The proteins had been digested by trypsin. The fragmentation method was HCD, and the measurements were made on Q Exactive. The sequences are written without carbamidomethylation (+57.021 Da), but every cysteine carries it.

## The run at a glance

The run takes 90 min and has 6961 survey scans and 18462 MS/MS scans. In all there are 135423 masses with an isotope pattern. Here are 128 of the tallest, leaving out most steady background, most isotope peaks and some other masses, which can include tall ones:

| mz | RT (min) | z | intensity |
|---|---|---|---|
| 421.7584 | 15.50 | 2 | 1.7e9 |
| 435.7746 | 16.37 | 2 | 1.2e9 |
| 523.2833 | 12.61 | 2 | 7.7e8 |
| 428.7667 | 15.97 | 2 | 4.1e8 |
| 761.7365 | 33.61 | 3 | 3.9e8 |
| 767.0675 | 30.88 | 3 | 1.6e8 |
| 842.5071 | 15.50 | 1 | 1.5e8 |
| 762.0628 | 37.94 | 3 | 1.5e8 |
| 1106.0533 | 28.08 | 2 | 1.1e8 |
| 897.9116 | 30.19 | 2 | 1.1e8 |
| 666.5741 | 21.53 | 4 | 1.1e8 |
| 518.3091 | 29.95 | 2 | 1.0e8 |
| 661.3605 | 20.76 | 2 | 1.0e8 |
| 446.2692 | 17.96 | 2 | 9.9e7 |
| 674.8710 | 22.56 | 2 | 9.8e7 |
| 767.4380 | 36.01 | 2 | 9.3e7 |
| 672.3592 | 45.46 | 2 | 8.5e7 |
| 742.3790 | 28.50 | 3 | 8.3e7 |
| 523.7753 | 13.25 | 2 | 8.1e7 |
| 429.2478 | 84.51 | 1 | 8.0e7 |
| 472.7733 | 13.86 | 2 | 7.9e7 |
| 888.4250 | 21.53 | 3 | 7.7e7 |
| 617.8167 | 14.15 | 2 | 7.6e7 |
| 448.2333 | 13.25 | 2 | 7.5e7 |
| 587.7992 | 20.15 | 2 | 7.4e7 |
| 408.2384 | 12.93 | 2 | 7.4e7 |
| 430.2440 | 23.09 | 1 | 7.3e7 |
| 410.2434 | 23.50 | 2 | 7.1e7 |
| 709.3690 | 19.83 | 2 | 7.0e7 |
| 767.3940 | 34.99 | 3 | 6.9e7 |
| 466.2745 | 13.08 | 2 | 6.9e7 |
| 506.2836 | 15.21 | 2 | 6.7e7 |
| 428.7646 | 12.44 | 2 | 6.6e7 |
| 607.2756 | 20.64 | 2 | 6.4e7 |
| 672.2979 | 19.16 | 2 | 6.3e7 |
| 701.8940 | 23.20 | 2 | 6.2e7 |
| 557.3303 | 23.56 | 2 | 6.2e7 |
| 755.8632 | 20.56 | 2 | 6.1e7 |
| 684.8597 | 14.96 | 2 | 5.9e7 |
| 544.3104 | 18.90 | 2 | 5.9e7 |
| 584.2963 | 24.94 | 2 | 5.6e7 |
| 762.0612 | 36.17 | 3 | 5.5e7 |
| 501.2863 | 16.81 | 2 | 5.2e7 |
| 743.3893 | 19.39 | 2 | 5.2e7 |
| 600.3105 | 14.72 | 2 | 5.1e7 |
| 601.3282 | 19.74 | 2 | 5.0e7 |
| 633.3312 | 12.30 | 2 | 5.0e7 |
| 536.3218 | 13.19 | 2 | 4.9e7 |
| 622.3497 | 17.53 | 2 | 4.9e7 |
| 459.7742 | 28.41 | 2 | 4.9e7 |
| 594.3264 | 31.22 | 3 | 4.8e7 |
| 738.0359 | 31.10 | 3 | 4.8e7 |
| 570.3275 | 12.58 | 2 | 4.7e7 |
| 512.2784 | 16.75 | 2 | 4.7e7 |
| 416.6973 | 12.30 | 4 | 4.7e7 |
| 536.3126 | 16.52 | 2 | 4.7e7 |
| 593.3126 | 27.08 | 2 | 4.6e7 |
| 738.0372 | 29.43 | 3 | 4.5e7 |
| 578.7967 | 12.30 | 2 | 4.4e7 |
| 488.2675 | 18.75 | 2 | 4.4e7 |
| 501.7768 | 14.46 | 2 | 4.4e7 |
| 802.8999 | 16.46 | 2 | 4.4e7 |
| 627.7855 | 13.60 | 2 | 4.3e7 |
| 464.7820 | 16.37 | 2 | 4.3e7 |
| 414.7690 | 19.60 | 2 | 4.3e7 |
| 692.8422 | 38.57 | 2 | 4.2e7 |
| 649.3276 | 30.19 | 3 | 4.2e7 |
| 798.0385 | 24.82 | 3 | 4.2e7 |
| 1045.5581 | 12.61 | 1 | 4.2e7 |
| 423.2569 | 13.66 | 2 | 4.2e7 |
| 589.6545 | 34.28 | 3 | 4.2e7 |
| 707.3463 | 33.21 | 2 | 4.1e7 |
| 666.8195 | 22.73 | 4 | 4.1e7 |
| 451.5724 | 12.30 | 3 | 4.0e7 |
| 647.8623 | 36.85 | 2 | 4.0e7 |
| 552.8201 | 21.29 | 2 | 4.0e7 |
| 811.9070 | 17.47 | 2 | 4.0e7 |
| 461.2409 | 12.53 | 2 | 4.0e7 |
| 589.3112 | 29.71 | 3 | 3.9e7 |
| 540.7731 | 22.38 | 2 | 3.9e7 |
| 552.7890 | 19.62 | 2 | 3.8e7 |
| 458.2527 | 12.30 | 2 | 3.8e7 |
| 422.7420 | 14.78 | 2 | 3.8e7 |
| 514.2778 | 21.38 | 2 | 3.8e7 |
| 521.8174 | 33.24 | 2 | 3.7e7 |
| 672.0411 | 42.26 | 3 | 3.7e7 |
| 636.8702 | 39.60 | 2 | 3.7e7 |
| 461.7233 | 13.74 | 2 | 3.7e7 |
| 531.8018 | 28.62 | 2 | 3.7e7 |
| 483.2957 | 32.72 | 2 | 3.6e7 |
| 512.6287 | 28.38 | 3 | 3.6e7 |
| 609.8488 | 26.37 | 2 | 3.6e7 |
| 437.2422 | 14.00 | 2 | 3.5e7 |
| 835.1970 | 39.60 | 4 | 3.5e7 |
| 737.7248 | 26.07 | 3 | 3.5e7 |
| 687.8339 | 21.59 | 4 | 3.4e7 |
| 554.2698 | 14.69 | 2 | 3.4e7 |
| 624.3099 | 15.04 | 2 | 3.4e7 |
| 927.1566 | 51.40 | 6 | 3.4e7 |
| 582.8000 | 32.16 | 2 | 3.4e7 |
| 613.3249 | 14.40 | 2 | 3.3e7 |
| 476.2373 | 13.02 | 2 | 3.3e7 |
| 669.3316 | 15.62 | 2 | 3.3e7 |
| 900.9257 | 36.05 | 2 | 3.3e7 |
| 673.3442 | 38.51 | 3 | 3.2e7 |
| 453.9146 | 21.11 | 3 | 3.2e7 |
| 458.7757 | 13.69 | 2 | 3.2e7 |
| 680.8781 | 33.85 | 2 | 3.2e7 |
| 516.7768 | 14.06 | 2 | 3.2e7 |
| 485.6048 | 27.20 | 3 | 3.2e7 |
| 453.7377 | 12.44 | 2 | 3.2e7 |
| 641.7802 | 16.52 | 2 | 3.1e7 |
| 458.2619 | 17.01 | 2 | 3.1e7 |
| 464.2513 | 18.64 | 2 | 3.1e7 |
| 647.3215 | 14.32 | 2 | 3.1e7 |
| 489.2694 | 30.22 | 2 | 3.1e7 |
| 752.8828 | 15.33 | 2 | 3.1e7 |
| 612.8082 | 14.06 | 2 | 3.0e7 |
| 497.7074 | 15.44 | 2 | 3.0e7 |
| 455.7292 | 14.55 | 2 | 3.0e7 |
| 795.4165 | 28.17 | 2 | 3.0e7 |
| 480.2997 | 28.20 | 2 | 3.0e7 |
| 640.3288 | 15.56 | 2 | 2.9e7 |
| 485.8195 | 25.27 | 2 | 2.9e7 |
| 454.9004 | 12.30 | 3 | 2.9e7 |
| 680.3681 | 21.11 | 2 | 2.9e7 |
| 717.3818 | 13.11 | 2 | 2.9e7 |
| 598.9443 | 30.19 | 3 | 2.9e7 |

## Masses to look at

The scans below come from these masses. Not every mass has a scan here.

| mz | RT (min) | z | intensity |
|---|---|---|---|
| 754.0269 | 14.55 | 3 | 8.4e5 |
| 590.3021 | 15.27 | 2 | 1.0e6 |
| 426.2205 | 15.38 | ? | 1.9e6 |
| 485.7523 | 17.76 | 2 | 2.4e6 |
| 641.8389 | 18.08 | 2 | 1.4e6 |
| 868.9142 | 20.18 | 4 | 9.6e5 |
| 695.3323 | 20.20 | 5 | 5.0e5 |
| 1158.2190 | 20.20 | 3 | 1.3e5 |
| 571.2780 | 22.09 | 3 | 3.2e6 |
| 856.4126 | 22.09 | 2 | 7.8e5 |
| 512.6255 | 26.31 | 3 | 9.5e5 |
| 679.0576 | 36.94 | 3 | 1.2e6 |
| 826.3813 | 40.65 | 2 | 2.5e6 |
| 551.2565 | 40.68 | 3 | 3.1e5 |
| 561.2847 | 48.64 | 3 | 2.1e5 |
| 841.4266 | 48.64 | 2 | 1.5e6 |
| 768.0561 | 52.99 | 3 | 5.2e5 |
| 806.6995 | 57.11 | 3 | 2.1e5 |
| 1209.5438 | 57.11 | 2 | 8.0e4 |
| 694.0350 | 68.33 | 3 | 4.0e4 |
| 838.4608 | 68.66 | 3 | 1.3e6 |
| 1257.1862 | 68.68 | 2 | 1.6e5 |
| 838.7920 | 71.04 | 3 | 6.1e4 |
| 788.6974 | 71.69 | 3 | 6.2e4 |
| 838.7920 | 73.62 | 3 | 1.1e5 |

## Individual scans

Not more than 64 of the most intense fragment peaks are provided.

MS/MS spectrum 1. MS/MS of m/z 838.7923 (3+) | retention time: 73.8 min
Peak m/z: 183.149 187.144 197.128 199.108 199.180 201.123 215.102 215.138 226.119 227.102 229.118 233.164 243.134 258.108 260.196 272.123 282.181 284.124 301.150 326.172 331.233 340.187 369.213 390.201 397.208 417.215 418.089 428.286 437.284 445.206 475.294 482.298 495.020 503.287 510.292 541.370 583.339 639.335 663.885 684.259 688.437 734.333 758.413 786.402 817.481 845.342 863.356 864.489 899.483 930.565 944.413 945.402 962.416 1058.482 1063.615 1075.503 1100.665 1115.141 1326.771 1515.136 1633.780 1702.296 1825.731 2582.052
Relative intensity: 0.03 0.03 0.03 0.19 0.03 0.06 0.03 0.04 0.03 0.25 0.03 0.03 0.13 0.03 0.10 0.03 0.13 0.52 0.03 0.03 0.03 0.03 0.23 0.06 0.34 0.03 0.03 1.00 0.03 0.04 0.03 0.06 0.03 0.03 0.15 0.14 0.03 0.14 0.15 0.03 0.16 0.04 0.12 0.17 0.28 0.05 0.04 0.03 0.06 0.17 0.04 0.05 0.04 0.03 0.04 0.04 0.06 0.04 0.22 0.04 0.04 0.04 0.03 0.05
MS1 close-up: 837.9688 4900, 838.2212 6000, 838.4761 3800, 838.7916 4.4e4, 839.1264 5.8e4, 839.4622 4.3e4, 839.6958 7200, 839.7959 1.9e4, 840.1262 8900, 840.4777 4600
Assignments:
- 260.196: y2
- 331.233: y3
- 428.286: y4
- 541.370: y5
- 688.437: y6
- 817.481: y7
- 930.565: y8
- 1100.665: y10
- 1326.771: y12
- 663.885: y12²⁺
- 272.123: b3
- 863.356: b9
- 962.416: b10
- 1075.503: b11
- 845.342: b9-H2O
- 944.413: b10-H2O
- 945.402: b10-NH3
- 1058.482: b11-NH3
- 199.108: internal PE-CO
- 201.123: internal TV
- 215.138: internal IE-CO
- 227.102: internal PE
- 243.134: internal IE
- 258.108: internal AEG
- 282.181: internal IPA
- 284.124: internal PEG
- 340.187: internal IPE
- 390.201: internal IEF
- 397.208: internal IPEG
- 503.287: internal LIEF
- 510.292: internal PEGLI
- 639.335: internal PEGLIE
Leading candidate: AAEGN[Deamidated]NFGTVLIPEGLIEFIPAIK
Assignment confidence: 0.50
Other contenders: AAEGNN[Deamidated]FGTVLIPEGLIEFIPAIK - 0.45
Same sequence; the site is what is uncertain.

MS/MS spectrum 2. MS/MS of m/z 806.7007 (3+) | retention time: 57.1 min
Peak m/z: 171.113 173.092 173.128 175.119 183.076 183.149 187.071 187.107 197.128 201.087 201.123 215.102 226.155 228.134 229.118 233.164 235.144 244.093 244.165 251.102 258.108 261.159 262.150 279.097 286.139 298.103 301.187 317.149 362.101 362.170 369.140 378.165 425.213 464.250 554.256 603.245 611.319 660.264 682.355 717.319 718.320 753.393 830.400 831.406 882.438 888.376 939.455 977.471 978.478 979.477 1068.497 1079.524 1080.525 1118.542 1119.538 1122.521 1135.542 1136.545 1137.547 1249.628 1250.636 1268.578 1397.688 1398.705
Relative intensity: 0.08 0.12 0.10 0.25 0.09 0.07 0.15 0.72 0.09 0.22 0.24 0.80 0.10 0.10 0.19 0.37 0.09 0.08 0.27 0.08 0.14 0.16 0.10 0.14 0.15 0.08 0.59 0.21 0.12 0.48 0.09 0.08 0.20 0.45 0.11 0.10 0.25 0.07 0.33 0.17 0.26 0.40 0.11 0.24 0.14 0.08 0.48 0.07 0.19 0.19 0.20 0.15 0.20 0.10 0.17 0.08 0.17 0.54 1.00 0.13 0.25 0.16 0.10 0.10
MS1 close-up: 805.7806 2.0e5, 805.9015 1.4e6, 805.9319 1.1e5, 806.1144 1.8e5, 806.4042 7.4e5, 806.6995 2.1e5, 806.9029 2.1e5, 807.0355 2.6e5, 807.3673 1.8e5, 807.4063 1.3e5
Assignments:
- 244.165: y2
- 301.187: y3
- 464.250: y4
- 611.319: y5
- 682.355: y6
- 753.393: y7
- 882.438: y8
- 939.455: y9
- 1068.497: y10
- 1268.578: y12
- 603.245: b6
- 660.264: b7
- 888.376: b9
- 226.155: y2-H2O
- 258.108: internal AEG
- 286.139: internal DLG
- 362.101: internal MDD
- 378.165: internal DYV
Leading candidate: GAMDDLGLDYVEAEGEAAFYGPK
Assignment confidence: 0.99

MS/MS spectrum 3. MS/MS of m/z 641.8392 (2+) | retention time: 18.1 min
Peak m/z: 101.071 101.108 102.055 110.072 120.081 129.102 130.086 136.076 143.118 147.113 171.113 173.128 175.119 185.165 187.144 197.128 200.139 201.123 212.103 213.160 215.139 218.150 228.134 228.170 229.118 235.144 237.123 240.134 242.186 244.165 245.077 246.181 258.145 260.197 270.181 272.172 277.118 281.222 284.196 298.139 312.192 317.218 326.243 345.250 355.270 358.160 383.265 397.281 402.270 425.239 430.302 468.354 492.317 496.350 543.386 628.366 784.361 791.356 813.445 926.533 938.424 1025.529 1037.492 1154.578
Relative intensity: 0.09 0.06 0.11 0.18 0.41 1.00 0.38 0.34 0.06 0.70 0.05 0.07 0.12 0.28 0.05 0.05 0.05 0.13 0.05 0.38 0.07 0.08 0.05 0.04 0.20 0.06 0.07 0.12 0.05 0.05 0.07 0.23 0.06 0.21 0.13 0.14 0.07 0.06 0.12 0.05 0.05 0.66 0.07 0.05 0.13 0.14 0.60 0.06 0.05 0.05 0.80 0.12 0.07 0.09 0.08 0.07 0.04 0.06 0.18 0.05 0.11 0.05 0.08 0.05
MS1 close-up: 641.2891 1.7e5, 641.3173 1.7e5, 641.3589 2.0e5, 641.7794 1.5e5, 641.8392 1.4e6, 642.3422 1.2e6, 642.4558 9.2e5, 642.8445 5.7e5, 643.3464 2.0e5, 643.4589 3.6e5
Assignments:
- 147.113: y1
- 246.181: y2
- 345.250: y3
- 492.317: y4
- 1154.578: y10
- 791.356: b7
- 938.424: b8
- 1037.492: b9
- 129.102: y1-H2O
- 130.086: y1-NH3
- 228.170: y2-H2O
- 101.108: a1
- 120.081: imm(F)
Leading candidate: KDIGDDFFVVK
Assignment confidence: 0.85

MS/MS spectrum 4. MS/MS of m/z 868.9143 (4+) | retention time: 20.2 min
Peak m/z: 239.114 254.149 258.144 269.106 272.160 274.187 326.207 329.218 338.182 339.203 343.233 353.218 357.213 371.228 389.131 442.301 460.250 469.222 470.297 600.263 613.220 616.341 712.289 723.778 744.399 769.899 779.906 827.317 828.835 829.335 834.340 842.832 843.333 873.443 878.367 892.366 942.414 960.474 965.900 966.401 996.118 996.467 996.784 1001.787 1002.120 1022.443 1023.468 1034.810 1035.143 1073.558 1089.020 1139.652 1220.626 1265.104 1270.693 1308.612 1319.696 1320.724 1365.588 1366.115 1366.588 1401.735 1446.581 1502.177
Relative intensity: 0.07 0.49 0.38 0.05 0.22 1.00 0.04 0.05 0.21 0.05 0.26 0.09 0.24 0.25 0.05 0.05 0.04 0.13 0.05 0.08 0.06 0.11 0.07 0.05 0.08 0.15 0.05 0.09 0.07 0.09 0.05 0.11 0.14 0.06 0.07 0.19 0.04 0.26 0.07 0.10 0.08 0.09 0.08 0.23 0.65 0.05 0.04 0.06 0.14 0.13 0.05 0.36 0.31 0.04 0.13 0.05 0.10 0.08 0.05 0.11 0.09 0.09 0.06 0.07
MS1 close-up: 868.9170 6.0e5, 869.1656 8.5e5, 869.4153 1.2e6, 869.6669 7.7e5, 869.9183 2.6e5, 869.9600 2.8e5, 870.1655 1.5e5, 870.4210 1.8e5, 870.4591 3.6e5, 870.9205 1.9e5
Assignments:
- 274.187: y2
- 460.250: y4
- 616.341: y6
- 744.399: y7
- 873.443: y8
- 960.474: y9
- 1073.558: y10
- 1220.626: y11
- 1319.696: y12
- 1089.020: y19²⁺
- 1502.177: y26²⁺
- 1001.787: y26³⁺
- 1034.810: y27³⁺
- 272.160: b3
- 371.228: b4
- 470.297: b5
- 254.149: b3-H2O
- 353.218: b4-H2O
- 343.233: a4
- 442.301: a5
- 239.114: internal HT
- 258.144: internal SAV
- 338.182: internal THV
- 357.213: internal SAVV
- 389.131: internal PMC
- 613.220: internal PMCSH
- 712.289: internal PMCSHV
- 1002.120: y26³⁺ 13C
- 1035.143: y27³⁺ 13C
Leading candidate: ISAVVPMCSHVDHTEHDTHVFISEQGVADVR
Assignment confidence: 0.90

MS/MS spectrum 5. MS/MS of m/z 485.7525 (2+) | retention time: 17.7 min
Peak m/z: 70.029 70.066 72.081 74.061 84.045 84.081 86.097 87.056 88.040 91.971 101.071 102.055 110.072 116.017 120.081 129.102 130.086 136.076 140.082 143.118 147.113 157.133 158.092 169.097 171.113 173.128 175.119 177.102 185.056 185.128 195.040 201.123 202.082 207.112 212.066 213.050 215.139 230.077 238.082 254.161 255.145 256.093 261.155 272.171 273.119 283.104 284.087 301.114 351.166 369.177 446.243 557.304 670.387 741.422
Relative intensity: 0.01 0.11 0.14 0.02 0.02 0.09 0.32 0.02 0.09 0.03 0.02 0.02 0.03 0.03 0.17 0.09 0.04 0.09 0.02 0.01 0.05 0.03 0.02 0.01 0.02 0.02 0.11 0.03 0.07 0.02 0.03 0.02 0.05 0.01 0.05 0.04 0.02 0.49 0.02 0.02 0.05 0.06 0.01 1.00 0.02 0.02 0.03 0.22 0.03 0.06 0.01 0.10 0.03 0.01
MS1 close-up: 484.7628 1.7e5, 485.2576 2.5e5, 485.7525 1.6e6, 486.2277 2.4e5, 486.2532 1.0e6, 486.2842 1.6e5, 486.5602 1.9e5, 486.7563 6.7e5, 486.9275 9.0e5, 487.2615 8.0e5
Assignments:
- 175.119: y1
- 272.171: y2
- 557.304: y5
- 670.387: y6
- 741.422: y7
- 230.077: b2
- 301.114: b3
- 158.092: y1-NH3
- 254.161: y2-H2O
- 255.145: y2-NH3
- 212.066: b2-H2O
- 213.050: b2-NH3
- 283.104: b3-H2O
- 284.087: b3-NH3
- 88.040: a1
- 202.082: a2
- 273.119: a3
- 143.118: internal LG-CO
- 157.133: internal AL-CO
- 171.113: internal LG
- 185.128: internal AL
- 70.066: imm(P)
- 86.097: imm(L/I)
- 87.056: imm(N)
Leading candidate: DNALGLDPR
Assignment confidence: 0.98

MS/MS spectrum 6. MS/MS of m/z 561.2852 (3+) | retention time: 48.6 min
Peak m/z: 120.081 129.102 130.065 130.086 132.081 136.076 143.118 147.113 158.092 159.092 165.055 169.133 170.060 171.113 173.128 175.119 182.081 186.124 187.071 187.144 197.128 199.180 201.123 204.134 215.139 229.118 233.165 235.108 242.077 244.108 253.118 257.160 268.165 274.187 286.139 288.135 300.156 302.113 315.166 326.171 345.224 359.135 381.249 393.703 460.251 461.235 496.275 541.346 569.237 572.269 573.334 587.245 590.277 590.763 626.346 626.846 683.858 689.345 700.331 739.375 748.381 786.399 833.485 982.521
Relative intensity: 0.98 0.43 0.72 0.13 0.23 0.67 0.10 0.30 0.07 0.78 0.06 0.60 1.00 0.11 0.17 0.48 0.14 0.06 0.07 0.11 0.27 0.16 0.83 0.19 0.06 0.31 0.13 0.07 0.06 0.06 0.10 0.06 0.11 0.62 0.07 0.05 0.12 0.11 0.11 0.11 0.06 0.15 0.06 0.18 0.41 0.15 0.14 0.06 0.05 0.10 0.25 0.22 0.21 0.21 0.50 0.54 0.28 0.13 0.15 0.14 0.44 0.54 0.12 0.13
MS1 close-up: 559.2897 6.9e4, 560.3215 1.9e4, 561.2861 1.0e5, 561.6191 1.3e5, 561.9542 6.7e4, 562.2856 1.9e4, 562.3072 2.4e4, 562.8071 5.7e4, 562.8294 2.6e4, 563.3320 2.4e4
Assignments:
- 147.113: y1
- 204.134: y2
- 461.235: y5
- 590.277: y6
- 689.345: y7
- 786.399: y8
- 393.703: y8²⁺
- 982.521: y10
- 229.118: b2
- 587.245: b5
- 700.331: b6
- 129.102: y1-H2O
- 130.086: y1-NH3
- 186.124: y2-H2O
- 315.166: y3-H2O
- 572.269: y6-H2O
- 569.237: b5-H2O
- 201.123: a2
- 268.165: internal GIP
- 286.139: internal VEG
- 326.171: internal PVE
- 359.135: internal DWG
- 159.092: imm(W)
Leading candidate: DLDWGIPVPVEGAEGK
Assignment confidence: 0.99

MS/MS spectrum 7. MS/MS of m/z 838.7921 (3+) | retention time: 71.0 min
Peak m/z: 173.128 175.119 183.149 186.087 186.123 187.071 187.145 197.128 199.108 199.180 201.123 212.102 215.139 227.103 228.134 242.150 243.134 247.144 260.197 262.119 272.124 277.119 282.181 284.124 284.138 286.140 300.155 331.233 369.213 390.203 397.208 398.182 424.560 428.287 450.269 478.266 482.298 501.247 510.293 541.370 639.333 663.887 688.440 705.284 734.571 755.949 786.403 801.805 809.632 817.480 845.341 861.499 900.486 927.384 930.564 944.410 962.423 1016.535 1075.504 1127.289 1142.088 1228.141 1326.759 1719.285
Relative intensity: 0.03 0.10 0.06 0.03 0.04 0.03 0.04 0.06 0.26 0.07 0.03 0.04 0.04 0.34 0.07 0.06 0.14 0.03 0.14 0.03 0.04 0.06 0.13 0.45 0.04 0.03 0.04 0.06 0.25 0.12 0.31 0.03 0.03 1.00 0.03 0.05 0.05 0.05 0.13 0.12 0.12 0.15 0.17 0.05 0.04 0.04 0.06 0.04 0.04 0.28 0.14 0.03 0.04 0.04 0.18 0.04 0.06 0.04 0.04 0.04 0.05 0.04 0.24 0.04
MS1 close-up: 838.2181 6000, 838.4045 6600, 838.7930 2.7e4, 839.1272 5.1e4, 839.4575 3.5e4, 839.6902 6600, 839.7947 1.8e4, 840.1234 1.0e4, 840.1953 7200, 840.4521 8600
Assignments:
- 260.197: y2
- 331.233: y3
- 428.287: y4
- 541.370: y5
- 688.440: y6
- 817.480: y7
- 930.564: y8
- 1326.759: y12
- 663.887: y12²⁺
- 272.124: b3
- 705.284: b7
- 962.423: b10
- 1075.504: b11
- 845.341: b9-H2O
- 944.410: b10-H2O
- 173.128: internal TV-CO
- 187.071: internal EG
- 199.108: internal PE-CO
- 201.123: internal TV
- 215.139: internal IE-CO
- 227.103: internal PE
- 243.134: internal IE
- 262.119: internal NF
- 277.119: internal EF
- 282.181: internal IPA
- 284.124: internal PEG
- 300.155: internal EGL
- 390.203: internal IEF
- 397.208: internal IPEG
- 510.293: internal PEGLI
- 639.333: internal PEGLIE
Leading candidate: AAEGN[Deamidated]NFGTVLIPEGLIEFIPAIK
Assignment confidence: 0.50
Other contenders: AAEGNN[Deamidated]FGTVLIPEGLIEFIPAIK - 0.45
Same sequence; the site is what is uncertain.

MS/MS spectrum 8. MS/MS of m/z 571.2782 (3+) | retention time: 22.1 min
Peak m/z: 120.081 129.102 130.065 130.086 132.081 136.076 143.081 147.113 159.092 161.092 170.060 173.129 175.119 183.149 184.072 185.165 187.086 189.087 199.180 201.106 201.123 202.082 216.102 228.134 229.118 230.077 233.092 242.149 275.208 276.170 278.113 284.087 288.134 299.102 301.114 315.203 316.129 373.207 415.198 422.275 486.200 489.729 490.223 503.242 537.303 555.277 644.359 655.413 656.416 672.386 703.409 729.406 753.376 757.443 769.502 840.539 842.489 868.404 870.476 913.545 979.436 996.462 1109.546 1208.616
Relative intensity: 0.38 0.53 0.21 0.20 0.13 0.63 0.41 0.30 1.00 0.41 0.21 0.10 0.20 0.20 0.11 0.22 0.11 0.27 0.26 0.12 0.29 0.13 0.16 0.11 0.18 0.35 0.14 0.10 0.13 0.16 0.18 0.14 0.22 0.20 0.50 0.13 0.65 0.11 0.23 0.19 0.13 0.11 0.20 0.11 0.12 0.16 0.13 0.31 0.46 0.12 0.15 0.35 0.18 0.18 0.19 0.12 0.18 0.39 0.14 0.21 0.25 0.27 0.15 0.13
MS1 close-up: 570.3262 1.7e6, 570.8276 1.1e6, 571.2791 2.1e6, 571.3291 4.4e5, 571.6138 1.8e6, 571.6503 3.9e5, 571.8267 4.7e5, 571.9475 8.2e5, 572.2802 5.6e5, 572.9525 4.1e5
Assignments:
- 147.113: y1
- 275.208: y2
- 422.275: y3
- 537.303: y4
- 753.376: y6
- 868.404: y7
- 996.462: y8
- 1109.546: y9
- 555.277: y9²⁺
- 1208.616: y10
- 189.087: b2
- 129.102: y1-H2O
- 130.086: y1-NH3
- 979.436: y8-NH3
- 489.729: y8-H2O²⁺
- 490.223: y8-NH3²⁺
- 486.200: b4-H2O
- 161.092: a2
- 415.198: internal WEV
- 120.081: imm(F)
- 159.092: imm(W)
Leading candidate: STWEVIQDSEDFKK
Assignment confidence: 0.99

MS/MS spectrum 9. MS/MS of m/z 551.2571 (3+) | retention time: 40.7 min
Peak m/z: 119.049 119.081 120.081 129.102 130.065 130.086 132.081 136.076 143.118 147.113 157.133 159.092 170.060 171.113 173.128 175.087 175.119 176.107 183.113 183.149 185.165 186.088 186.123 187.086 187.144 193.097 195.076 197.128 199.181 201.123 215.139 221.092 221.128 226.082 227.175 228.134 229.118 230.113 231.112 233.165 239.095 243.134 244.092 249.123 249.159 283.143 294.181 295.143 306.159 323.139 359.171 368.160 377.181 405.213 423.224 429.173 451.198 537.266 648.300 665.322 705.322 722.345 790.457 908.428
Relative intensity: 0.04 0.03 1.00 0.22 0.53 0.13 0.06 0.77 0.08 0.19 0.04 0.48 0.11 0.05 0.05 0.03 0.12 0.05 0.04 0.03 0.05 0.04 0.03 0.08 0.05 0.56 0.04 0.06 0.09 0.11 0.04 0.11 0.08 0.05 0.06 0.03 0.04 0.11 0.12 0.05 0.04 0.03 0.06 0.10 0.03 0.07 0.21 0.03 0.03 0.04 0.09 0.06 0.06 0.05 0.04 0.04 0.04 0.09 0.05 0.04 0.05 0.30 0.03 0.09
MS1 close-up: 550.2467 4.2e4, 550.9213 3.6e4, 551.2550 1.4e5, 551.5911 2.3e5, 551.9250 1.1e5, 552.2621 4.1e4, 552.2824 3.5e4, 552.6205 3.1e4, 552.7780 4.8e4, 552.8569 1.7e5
Assignments:
- 147.113: y1
- 294.181: y2
- 423.224: y3
- 537.266: y4
- 665.322: y5
- 722.345: y6
- 908.428: y7
- 221.092: b2
- 368.160: b3
- 129.102: y1-H2O
- 130.086: y1-NH3
- 405.213: y3-H2O
- 648.300: y5-NH3
- 705.322: y6-NH3
- 451.198: b4-H2O
- 193.097: a2
- 186.088: internal GQ
- 221.128: internal FT-CO
- 230.113: internal TQ
- 231.112: internal FT-H2O
- 244.092: internal NQ[Deamidated]
- 249.123: internal FT
- 359.171: internal FTQ-H2O
- 377.181: internal FTQ
- 429.173: internal GQNQ[Deamidated]
- 120.081: imm(F)
- 136.076: imm(Y)
- 159.092: imm(W)
Leading candidate: GYFTQFWGQNQ[Deamidated]FK
Assignment confidence: 0.80
Other contenders: GYFTQFWGQN[Deamidated]QFK - 0.20
Same sequence; the site is what is uncertain.

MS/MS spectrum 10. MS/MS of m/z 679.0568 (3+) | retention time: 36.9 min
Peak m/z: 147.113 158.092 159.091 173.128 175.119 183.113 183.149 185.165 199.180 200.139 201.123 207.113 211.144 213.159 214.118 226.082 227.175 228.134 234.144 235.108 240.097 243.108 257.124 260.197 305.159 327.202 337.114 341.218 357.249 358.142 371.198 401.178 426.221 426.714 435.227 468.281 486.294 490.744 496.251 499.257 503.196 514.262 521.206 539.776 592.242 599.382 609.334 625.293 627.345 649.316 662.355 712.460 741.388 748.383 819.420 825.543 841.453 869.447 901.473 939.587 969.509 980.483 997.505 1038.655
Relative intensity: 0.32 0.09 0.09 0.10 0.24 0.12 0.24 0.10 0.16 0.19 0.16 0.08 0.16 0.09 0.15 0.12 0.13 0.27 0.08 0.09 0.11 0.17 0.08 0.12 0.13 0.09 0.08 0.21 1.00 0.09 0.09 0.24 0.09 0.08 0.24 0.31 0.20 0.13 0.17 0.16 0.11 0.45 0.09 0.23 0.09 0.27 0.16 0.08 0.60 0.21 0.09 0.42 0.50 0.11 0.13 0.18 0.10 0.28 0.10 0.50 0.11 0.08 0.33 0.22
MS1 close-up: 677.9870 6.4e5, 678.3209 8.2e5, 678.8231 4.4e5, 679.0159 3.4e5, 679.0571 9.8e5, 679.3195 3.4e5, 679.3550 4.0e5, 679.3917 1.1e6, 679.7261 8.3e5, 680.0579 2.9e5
Assignments:
- 147.113: y1
- 260.197: y2
- 357.249: y3
- 486.294: y4
- 712.460: y6
- 825.543: y7
- 939.587: y8
- 1038.655: y9
- 401.178: b3
- 514.262: b4
- 627.345: b5
- 741.388: b6
- 371.198: b6²⁺
- 869.447: b7
- 435.227: b7²⁺
- 997.505: b8
- 499.257: b8²⁺
- 662.355: b11²⁺
- 468.281: y4-H2O
- 496.251: b4-H2O
- 609.334: b5-H2O
- 426.221: b7-H2O²⁺
- 426.714: b7-NH3²⁺
- 980.483: b8-NH3
- 490.744: b8-NH3²⁺
- 841.453: a7
- 969.509: a8
- 183.149: internal PI-CO
- 199.180: internal IL-CO
- 200.139: internal LN-CO
- 211.144: internal PI
- 214.118: internal VN
- 227.175: internal IL
- 228.134: internal LN
- 243.108: internal NQ
- 257.124: internal QQ
- 327.202: internal VNL
- 341.218: internal ILN
Leading candidate: ERDILNQQVNLLIEPIK
Assignment confidence: 0.99

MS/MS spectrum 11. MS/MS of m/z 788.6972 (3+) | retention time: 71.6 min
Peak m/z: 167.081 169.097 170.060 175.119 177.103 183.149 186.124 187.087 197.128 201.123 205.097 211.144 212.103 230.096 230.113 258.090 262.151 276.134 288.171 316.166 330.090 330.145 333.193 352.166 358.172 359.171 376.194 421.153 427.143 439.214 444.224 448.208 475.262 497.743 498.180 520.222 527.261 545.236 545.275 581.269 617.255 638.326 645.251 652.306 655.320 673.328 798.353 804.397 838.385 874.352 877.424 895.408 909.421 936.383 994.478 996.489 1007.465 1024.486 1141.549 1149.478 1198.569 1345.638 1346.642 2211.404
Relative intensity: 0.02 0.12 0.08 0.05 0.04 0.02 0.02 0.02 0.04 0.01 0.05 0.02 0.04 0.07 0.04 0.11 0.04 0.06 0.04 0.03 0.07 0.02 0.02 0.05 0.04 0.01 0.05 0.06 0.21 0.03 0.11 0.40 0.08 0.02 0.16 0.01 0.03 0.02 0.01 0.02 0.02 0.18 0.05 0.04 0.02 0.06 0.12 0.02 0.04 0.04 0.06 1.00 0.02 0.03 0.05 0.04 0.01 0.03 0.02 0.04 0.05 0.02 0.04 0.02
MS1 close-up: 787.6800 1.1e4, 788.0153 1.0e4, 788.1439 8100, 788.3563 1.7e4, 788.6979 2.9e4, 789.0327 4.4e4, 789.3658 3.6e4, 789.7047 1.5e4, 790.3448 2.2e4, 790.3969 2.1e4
Assignments:
- 175.119: y1
- 262.151: y2
- 376.194: y3
- 475.262: y4
- 638.326: y5
- 798.353: y6
- 895.408: y7
- 448.208: y7²⁺
- 994.478: y8
- 497.743: y8²⁺
- 1141.549: y9
- 1198.569: y10
- 1345.638: y11
- 673.328: y11²⁺
- 359.171: y3-NH3
- 874.352: b7-NH3
- 1149.478: b9-NH3
- 169.097: internal PA
- 177.103: internal FG-CO
- 197.128: internal VP
- 205.097: internal FG
- 212.103: internal QT-H2O
- 230.096: internal PC-CO
- 230.113: internal QT
- 258.090: internal PC
- 276.134: internal FQ
- 316.166: internal PAF
- 352.166: internal FGF
- 358.172: internal QTQ
- 421.153: internal PCY
- 444.224: internal PAFQ
- 520.222: internal VPCY
- 545.275: internal PAFQT
Leading candidate: CWPAFQTQFGFVPCYVNSR
Assignment confidence: 0.75
Other contenders: WCPAFQTQFGFVPCYVNSR - 0.25
Two adjacent residues could be the other way round.

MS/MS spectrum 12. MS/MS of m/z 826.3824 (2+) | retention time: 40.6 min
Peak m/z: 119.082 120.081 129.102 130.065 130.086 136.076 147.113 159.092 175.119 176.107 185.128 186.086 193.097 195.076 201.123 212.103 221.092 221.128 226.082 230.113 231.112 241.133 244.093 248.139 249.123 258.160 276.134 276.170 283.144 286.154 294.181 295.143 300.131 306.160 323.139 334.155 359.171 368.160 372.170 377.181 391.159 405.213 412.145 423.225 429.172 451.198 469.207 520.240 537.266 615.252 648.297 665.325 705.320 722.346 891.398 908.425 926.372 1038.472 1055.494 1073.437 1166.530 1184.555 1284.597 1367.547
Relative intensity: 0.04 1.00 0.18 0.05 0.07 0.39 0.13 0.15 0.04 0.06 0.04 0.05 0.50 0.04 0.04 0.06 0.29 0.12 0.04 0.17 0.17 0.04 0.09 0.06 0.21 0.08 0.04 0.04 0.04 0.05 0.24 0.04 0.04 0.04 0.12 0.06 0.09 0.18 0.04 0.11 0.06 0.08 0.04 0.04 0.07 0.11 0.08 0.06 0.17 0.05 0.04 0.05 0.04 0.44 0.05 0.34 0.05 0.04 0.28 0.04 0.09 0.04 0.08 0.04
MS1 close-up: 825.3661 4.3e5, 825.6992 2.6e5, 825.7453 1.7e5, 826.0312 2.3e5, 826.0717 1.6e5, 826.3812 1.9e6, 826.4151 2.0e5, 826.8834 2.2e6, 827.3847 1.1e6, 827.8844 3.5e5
Assignments:
- 147.113: y1
- 294.181: y2
- 423.225: y3
- 537.266: y4
- 665.325: y5
- 722.346: y6
- 908.425: y7
- 1055.494: y8
- 1284.597: y10
- 221.092: b2
- 368.160: b3
- 469.207: b4
- 129.102: y1-H2O
- 130.086: y1-NH3
- 276.170: y2-H2O
- 405.213: y3-H2O
- 520.240: y4-NH3
- 648.297: y5-NH3
- 705.320: y6-NH3
- 891.398: y7-NH3
- 1038.472: y8-NH3
- 1166.530: y9-NH3
- 451.198: b4-H2O
- 193.097: a2
- 186.086: internal GQ
- 212.103: internal TQ-H2O
- 221.128: internal FT-CO
- 230.113: internal TQ
- 231.112: internal FT-H2O
- 244.093: internal NQ[Deamidated]
- 248.139: internal QF-CO
- 249.123: internal FT
- 276.134: internal QF
- 300.131: internal GQN
- 306.160: internal FW-CO
- 334.155: internal FW
- 359.171: internal FTQ-H2O
- 377.181: internal FTQ
- 391.159: internal NQ[Deamidated]F
- 429.172: internal GQNQ[Deamidated]
- 120.081: imm(F)
- 136.076: imm(Y)
- 159.092: imm(W)
Leading candidate: GYFTQFWGQNQ[Deamidated]FK
Assignment confidence: 0.95

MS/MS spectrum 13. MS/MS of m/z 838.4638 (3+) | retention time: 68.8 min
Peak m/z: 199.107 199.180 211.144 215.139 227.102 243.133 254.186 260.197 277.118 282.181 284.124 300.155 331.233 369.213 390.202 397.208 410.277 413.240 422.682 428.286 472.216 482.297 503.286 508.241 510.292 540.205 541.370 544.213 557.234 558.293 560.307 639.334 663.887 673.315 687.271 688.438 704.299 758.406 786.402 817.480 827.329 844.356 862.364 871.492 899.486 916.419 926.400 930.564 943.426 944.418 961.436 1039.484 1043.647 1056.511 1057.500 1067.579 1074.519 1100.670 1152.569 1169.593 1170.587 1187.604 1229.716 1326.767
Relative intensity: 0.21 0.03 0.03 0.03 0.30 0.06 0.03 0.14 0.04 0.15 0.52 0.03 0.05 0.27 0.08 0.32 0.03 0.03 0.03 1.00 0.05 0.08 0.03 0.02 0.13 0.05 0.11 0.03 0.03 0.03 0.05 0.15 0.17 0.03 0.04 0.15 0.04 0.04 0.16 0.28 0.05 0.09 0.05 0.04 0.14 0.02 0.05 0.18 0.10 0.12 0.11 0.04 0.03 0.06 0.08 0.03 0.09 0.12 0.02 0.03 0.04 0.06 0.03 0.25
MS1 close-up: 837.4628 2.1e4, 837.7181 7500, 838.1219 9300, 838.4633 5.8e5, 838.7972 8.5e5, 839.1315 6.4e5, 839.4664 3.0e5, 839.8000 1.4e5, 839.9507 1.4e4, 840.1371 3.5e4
Assignments:
- 260.197: y2
- 331.233: y3
- 428.286: y4
- 541.370: y5
- 688.438: y6
- 817.480: y7
- 930.564: y8
- 1043.647: y9
- 1100.670: y10
- 1229.716: y11
- 1326.767: y12
- 663.887: y12²⁺
- 557.234: b6
- 704.299: b7
- 862.364: b9
- 961.436: b10
- 1074.519: b11
- 1187.604: b12
- 410.277: y4-H2O
- 540.205: b6-NH3
- 687.271: b7-NH3
- 844.356: b9-H2O
- 943.426: b10-H2O
- 944.418: b10-NH3
- 1056.511: b11-H2O
- 1057.500: b11-NH3
- 1169.593: b12-H2O
- 1170.587: b12-NH3
- 199.107: internal PE-CO
- 211.144: internal IP
- 215.139: internal IE-CO
- 227.102: internal PE
- 243.133: internal IE
- 277.118: internal EF
- 282.181: internal IPA
- 284.124: internal PEG
- 300.155: internal EGL
- 390.202: internal IEF
- 397.208: internal IPEG
- 413.240: internal EGLI
- 503.286: internal LIEF
- 510.292: internal PEGLI
- 639.334: internal PEGLIE
Leading candidate: AAEGNNFGTVLIPEGLIEFIPAIK
Assignment confidence: 0.99

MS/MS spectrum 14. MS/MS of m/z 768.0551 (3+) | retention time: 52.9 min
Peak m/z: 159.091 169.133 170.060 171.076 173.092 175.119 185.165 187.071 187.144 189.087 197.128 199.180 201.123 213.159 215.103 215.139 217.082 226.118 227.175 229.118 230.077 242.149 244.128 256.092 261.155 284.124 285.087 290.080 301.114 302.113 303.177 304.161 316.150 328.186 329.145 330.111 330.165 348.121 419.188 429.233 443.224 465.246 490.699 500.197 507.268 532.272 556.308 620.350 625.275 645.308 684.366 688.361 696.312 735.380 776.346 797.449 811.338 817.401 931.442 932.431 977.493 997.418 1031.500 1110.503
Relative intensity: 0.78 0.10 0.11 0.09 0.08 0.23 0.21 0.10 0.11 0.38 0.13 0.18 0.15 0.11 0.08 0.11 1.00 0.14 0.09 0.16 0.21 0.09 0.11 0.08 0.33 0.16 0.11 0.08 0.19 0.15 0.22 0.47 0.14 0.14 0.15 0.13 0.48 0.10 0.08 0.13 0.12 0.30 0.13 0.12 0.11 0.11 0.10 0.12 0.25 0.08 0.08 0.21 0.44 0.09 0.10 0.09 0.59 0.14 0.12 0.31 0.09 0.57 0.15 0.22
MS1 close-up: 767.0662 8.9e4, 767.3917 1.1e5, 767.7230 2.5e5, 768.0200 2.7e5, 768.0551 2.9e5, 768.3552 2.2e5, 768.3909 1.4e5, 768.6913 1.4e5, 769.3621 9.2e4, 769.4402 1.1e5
Assignments:
- 175.119: y1
- 507.268: y4
- 620.350: y5
- 735.380: y6
- 213.159: b2
- 328.186: b3
- 185.165: a2
Leading candidate: VLDPGETDILPGEVMDIGQFR via the M+1 peak
Assignment confidence: 0.65

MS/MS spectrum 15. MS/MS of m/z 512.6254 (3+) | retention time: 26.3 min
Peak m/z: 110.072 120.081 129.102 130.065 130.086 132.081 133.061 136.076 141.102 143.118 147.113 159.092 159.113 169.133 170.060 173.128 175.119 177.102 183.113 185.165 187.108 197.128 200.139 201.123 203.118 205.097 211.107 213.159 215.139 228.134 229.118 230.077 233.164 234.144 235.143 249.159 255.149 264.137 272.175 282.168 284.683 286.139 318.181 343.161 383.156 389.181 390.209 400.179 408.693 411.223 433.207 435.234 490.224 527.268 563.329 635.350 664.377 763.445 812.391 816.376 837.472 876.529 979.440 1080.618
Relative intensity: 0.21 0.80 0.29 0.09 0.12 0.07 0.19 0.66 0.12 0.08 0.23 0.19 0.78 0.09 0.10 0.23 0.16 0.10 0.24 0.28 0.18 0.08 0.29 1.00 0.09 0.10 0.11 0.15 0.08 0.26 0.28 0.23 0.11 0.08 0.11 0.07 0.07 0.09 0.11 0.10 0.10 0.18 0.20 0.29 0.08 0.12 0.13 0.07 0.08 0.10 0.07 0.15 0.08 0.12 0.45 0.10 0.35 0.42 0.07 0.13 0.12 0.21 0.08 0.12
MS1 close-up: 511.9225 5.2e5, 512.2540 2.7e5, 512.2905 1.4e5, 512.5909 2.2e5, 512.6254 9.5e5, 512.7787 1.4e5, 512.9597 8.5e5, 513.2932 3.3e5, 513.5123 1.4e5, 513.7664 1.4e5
Assignments:
- 147.113: y1
- 563.329: y4
- 282.168: y4²⁺
- 664.377: y5
- 763.445: y6
- 876.529: y7
- 1080.618: y9
- 228.134: b2
- 343.161: b3
- 129.102: y1-H2O
- 130.086: y1-NH3
- 211.107: b2-NH3
- 200.139: a2
- 286.139: internal DLG
- 318.181: internal LGF
- 400.179: internal NDLG
- 433.207: internal DLGF
- 120.081: imm(F)
- 136.076: imm(Y)
Leading candidate: INDLGFIVTPYRK
Assignment confidence: 0.99

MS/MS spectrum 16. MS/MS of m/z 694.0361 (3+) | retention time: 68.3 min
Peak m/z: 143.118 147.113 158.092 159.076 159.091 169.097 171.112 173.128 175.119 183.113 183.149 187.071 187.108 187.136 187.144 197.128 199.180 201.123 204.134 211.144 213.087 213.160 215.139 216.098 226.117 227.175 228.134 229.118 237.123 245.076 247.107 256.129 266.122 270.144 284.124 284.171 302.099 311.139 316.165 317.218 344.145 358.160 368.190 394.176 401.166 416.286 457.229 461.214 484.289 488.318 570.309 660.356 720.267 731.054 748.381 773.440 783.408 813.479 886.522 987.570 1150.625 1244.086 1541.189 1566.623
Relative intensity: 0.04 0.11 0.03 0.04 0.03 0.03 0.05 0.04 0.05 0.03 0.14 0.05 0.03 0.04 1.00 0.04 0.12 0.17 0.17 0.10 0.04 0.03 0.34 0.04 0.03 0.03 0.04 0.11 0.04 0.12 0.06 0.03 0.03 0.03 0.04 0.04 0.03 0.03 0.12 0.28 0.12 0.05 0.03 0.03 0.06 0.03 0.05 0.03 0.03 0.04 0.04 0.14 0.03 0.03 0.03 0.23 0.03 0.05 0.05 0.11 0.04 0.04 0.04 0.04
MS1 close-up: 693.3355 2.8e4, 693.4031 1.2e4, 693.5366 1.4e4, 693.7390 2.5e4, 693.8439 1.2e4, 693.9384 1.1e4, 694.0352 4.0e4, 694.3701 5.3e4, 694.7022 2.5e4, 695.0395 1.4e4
Assignments:
- 147.113: y1
- 204.134: y2
- 317.218: y3
- 416.286: y4
- 660.356: y6
- 773.440: y7
- 886.522: y8
- 987.570: y9
- 1150.625: y10
- 215.139: b2
- 187.108: y2-NH3
- 197.128: b2-H2O
- 187.144: a2
- 143.118: internal LG-CO
- 159.076: internal GE-CO
- 169.097: internal PA
- 171.112: internal LG
- 187.071: internal GE
- 199.180: internal LL-CO
- 201.123: internal LD-CO
- 213.087: internal DP
- 213.160: internal IV
- 227.175: internal LL
- 229.118: internal LD
- 245.076: internal ED
- 284.124: internal DPA
- 302.099: internal GED
- 311.139: internal FY
- 316.165: internal PAF
- 344.145: internal DEV
- 358.160: internal LDE
- 401.166: internal VGED
- 457.229: internal LDEV
Leading candidate: TIVGEDPAFYTLLDEVLGK
Assignment confidence: 0.99

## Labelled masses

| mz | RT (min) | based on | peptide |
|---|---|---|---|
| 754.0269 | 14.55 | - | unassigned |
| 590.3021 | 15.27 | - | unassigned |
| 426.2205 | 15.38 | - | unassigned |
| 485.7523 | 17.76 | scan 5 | DNALGLDPR |
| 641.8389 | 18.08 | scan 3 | KDIGDDFFVVK |
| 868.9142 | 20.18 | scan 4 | ISAVVPMCSHVDHTEHDTHVFISEQGVADVR |
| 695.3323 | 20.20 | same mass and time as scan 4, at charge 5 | ISAVVPMCSHVDHTEHDTHVFISEQGVADVR |
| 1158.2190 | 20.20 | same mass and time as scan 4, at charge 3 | ISAVVPMCSHVDHTEHDTHVFISEQGVADVR |
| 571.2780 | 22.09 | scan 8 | STWEVIQDSEDFKK |
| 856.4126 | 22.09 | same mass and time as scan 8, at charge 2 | STWEVIQDSEDFKK |
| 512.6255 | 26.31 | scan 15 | INDLGFIVTPYRK |
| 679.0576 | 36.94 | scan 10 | ERDILNQQVNLLIEPIK |
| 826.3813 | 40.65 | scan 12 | GYFTQFWGQNQ[Deamidated]FK |
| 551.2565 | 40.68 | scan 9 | GYFTQFWGQNQ[Deamidated]FK (site uncertain) |
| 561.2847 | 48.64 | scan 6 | DLDWGIPVPVEGAEGK |
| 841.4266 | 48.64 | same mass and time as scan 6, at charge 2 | DLDWGIPVPVEGAEGK |
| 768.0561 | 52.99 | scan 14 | VLDPGETDILPGEVMDIGQFR via the M+1 peak (uncertain) |
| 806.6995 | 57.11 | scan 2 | GAMDDLGLDYVEAEGEAAFYGPK |
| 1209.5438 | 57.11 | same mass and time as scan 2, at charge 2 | GAMDDLGLDYVEAEGEAAFYGPK |
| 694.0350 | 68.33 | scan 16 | TIVGEDPAFYTLLDEVLGK |
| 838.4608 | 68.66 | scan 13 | AAEGNNFGTVLIPEGLIEFIPAIK |
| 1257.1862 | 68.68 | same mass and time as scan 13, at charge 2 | AAEGNNFGTVLIPEGLIEFIPAIK |
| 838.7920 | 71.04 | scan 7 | AAEGN[Deamidated]NFGTVLIPEGLIEFIPAIK (site uncertain) |
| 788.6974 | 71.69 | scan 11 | CWPAFQTQFGFVPCYVNSR (uncertain) |
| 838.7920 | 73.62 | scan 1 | AAEGN[Deamidated]NFGTVLIPEGLIEFIPAIK (site uncertain) |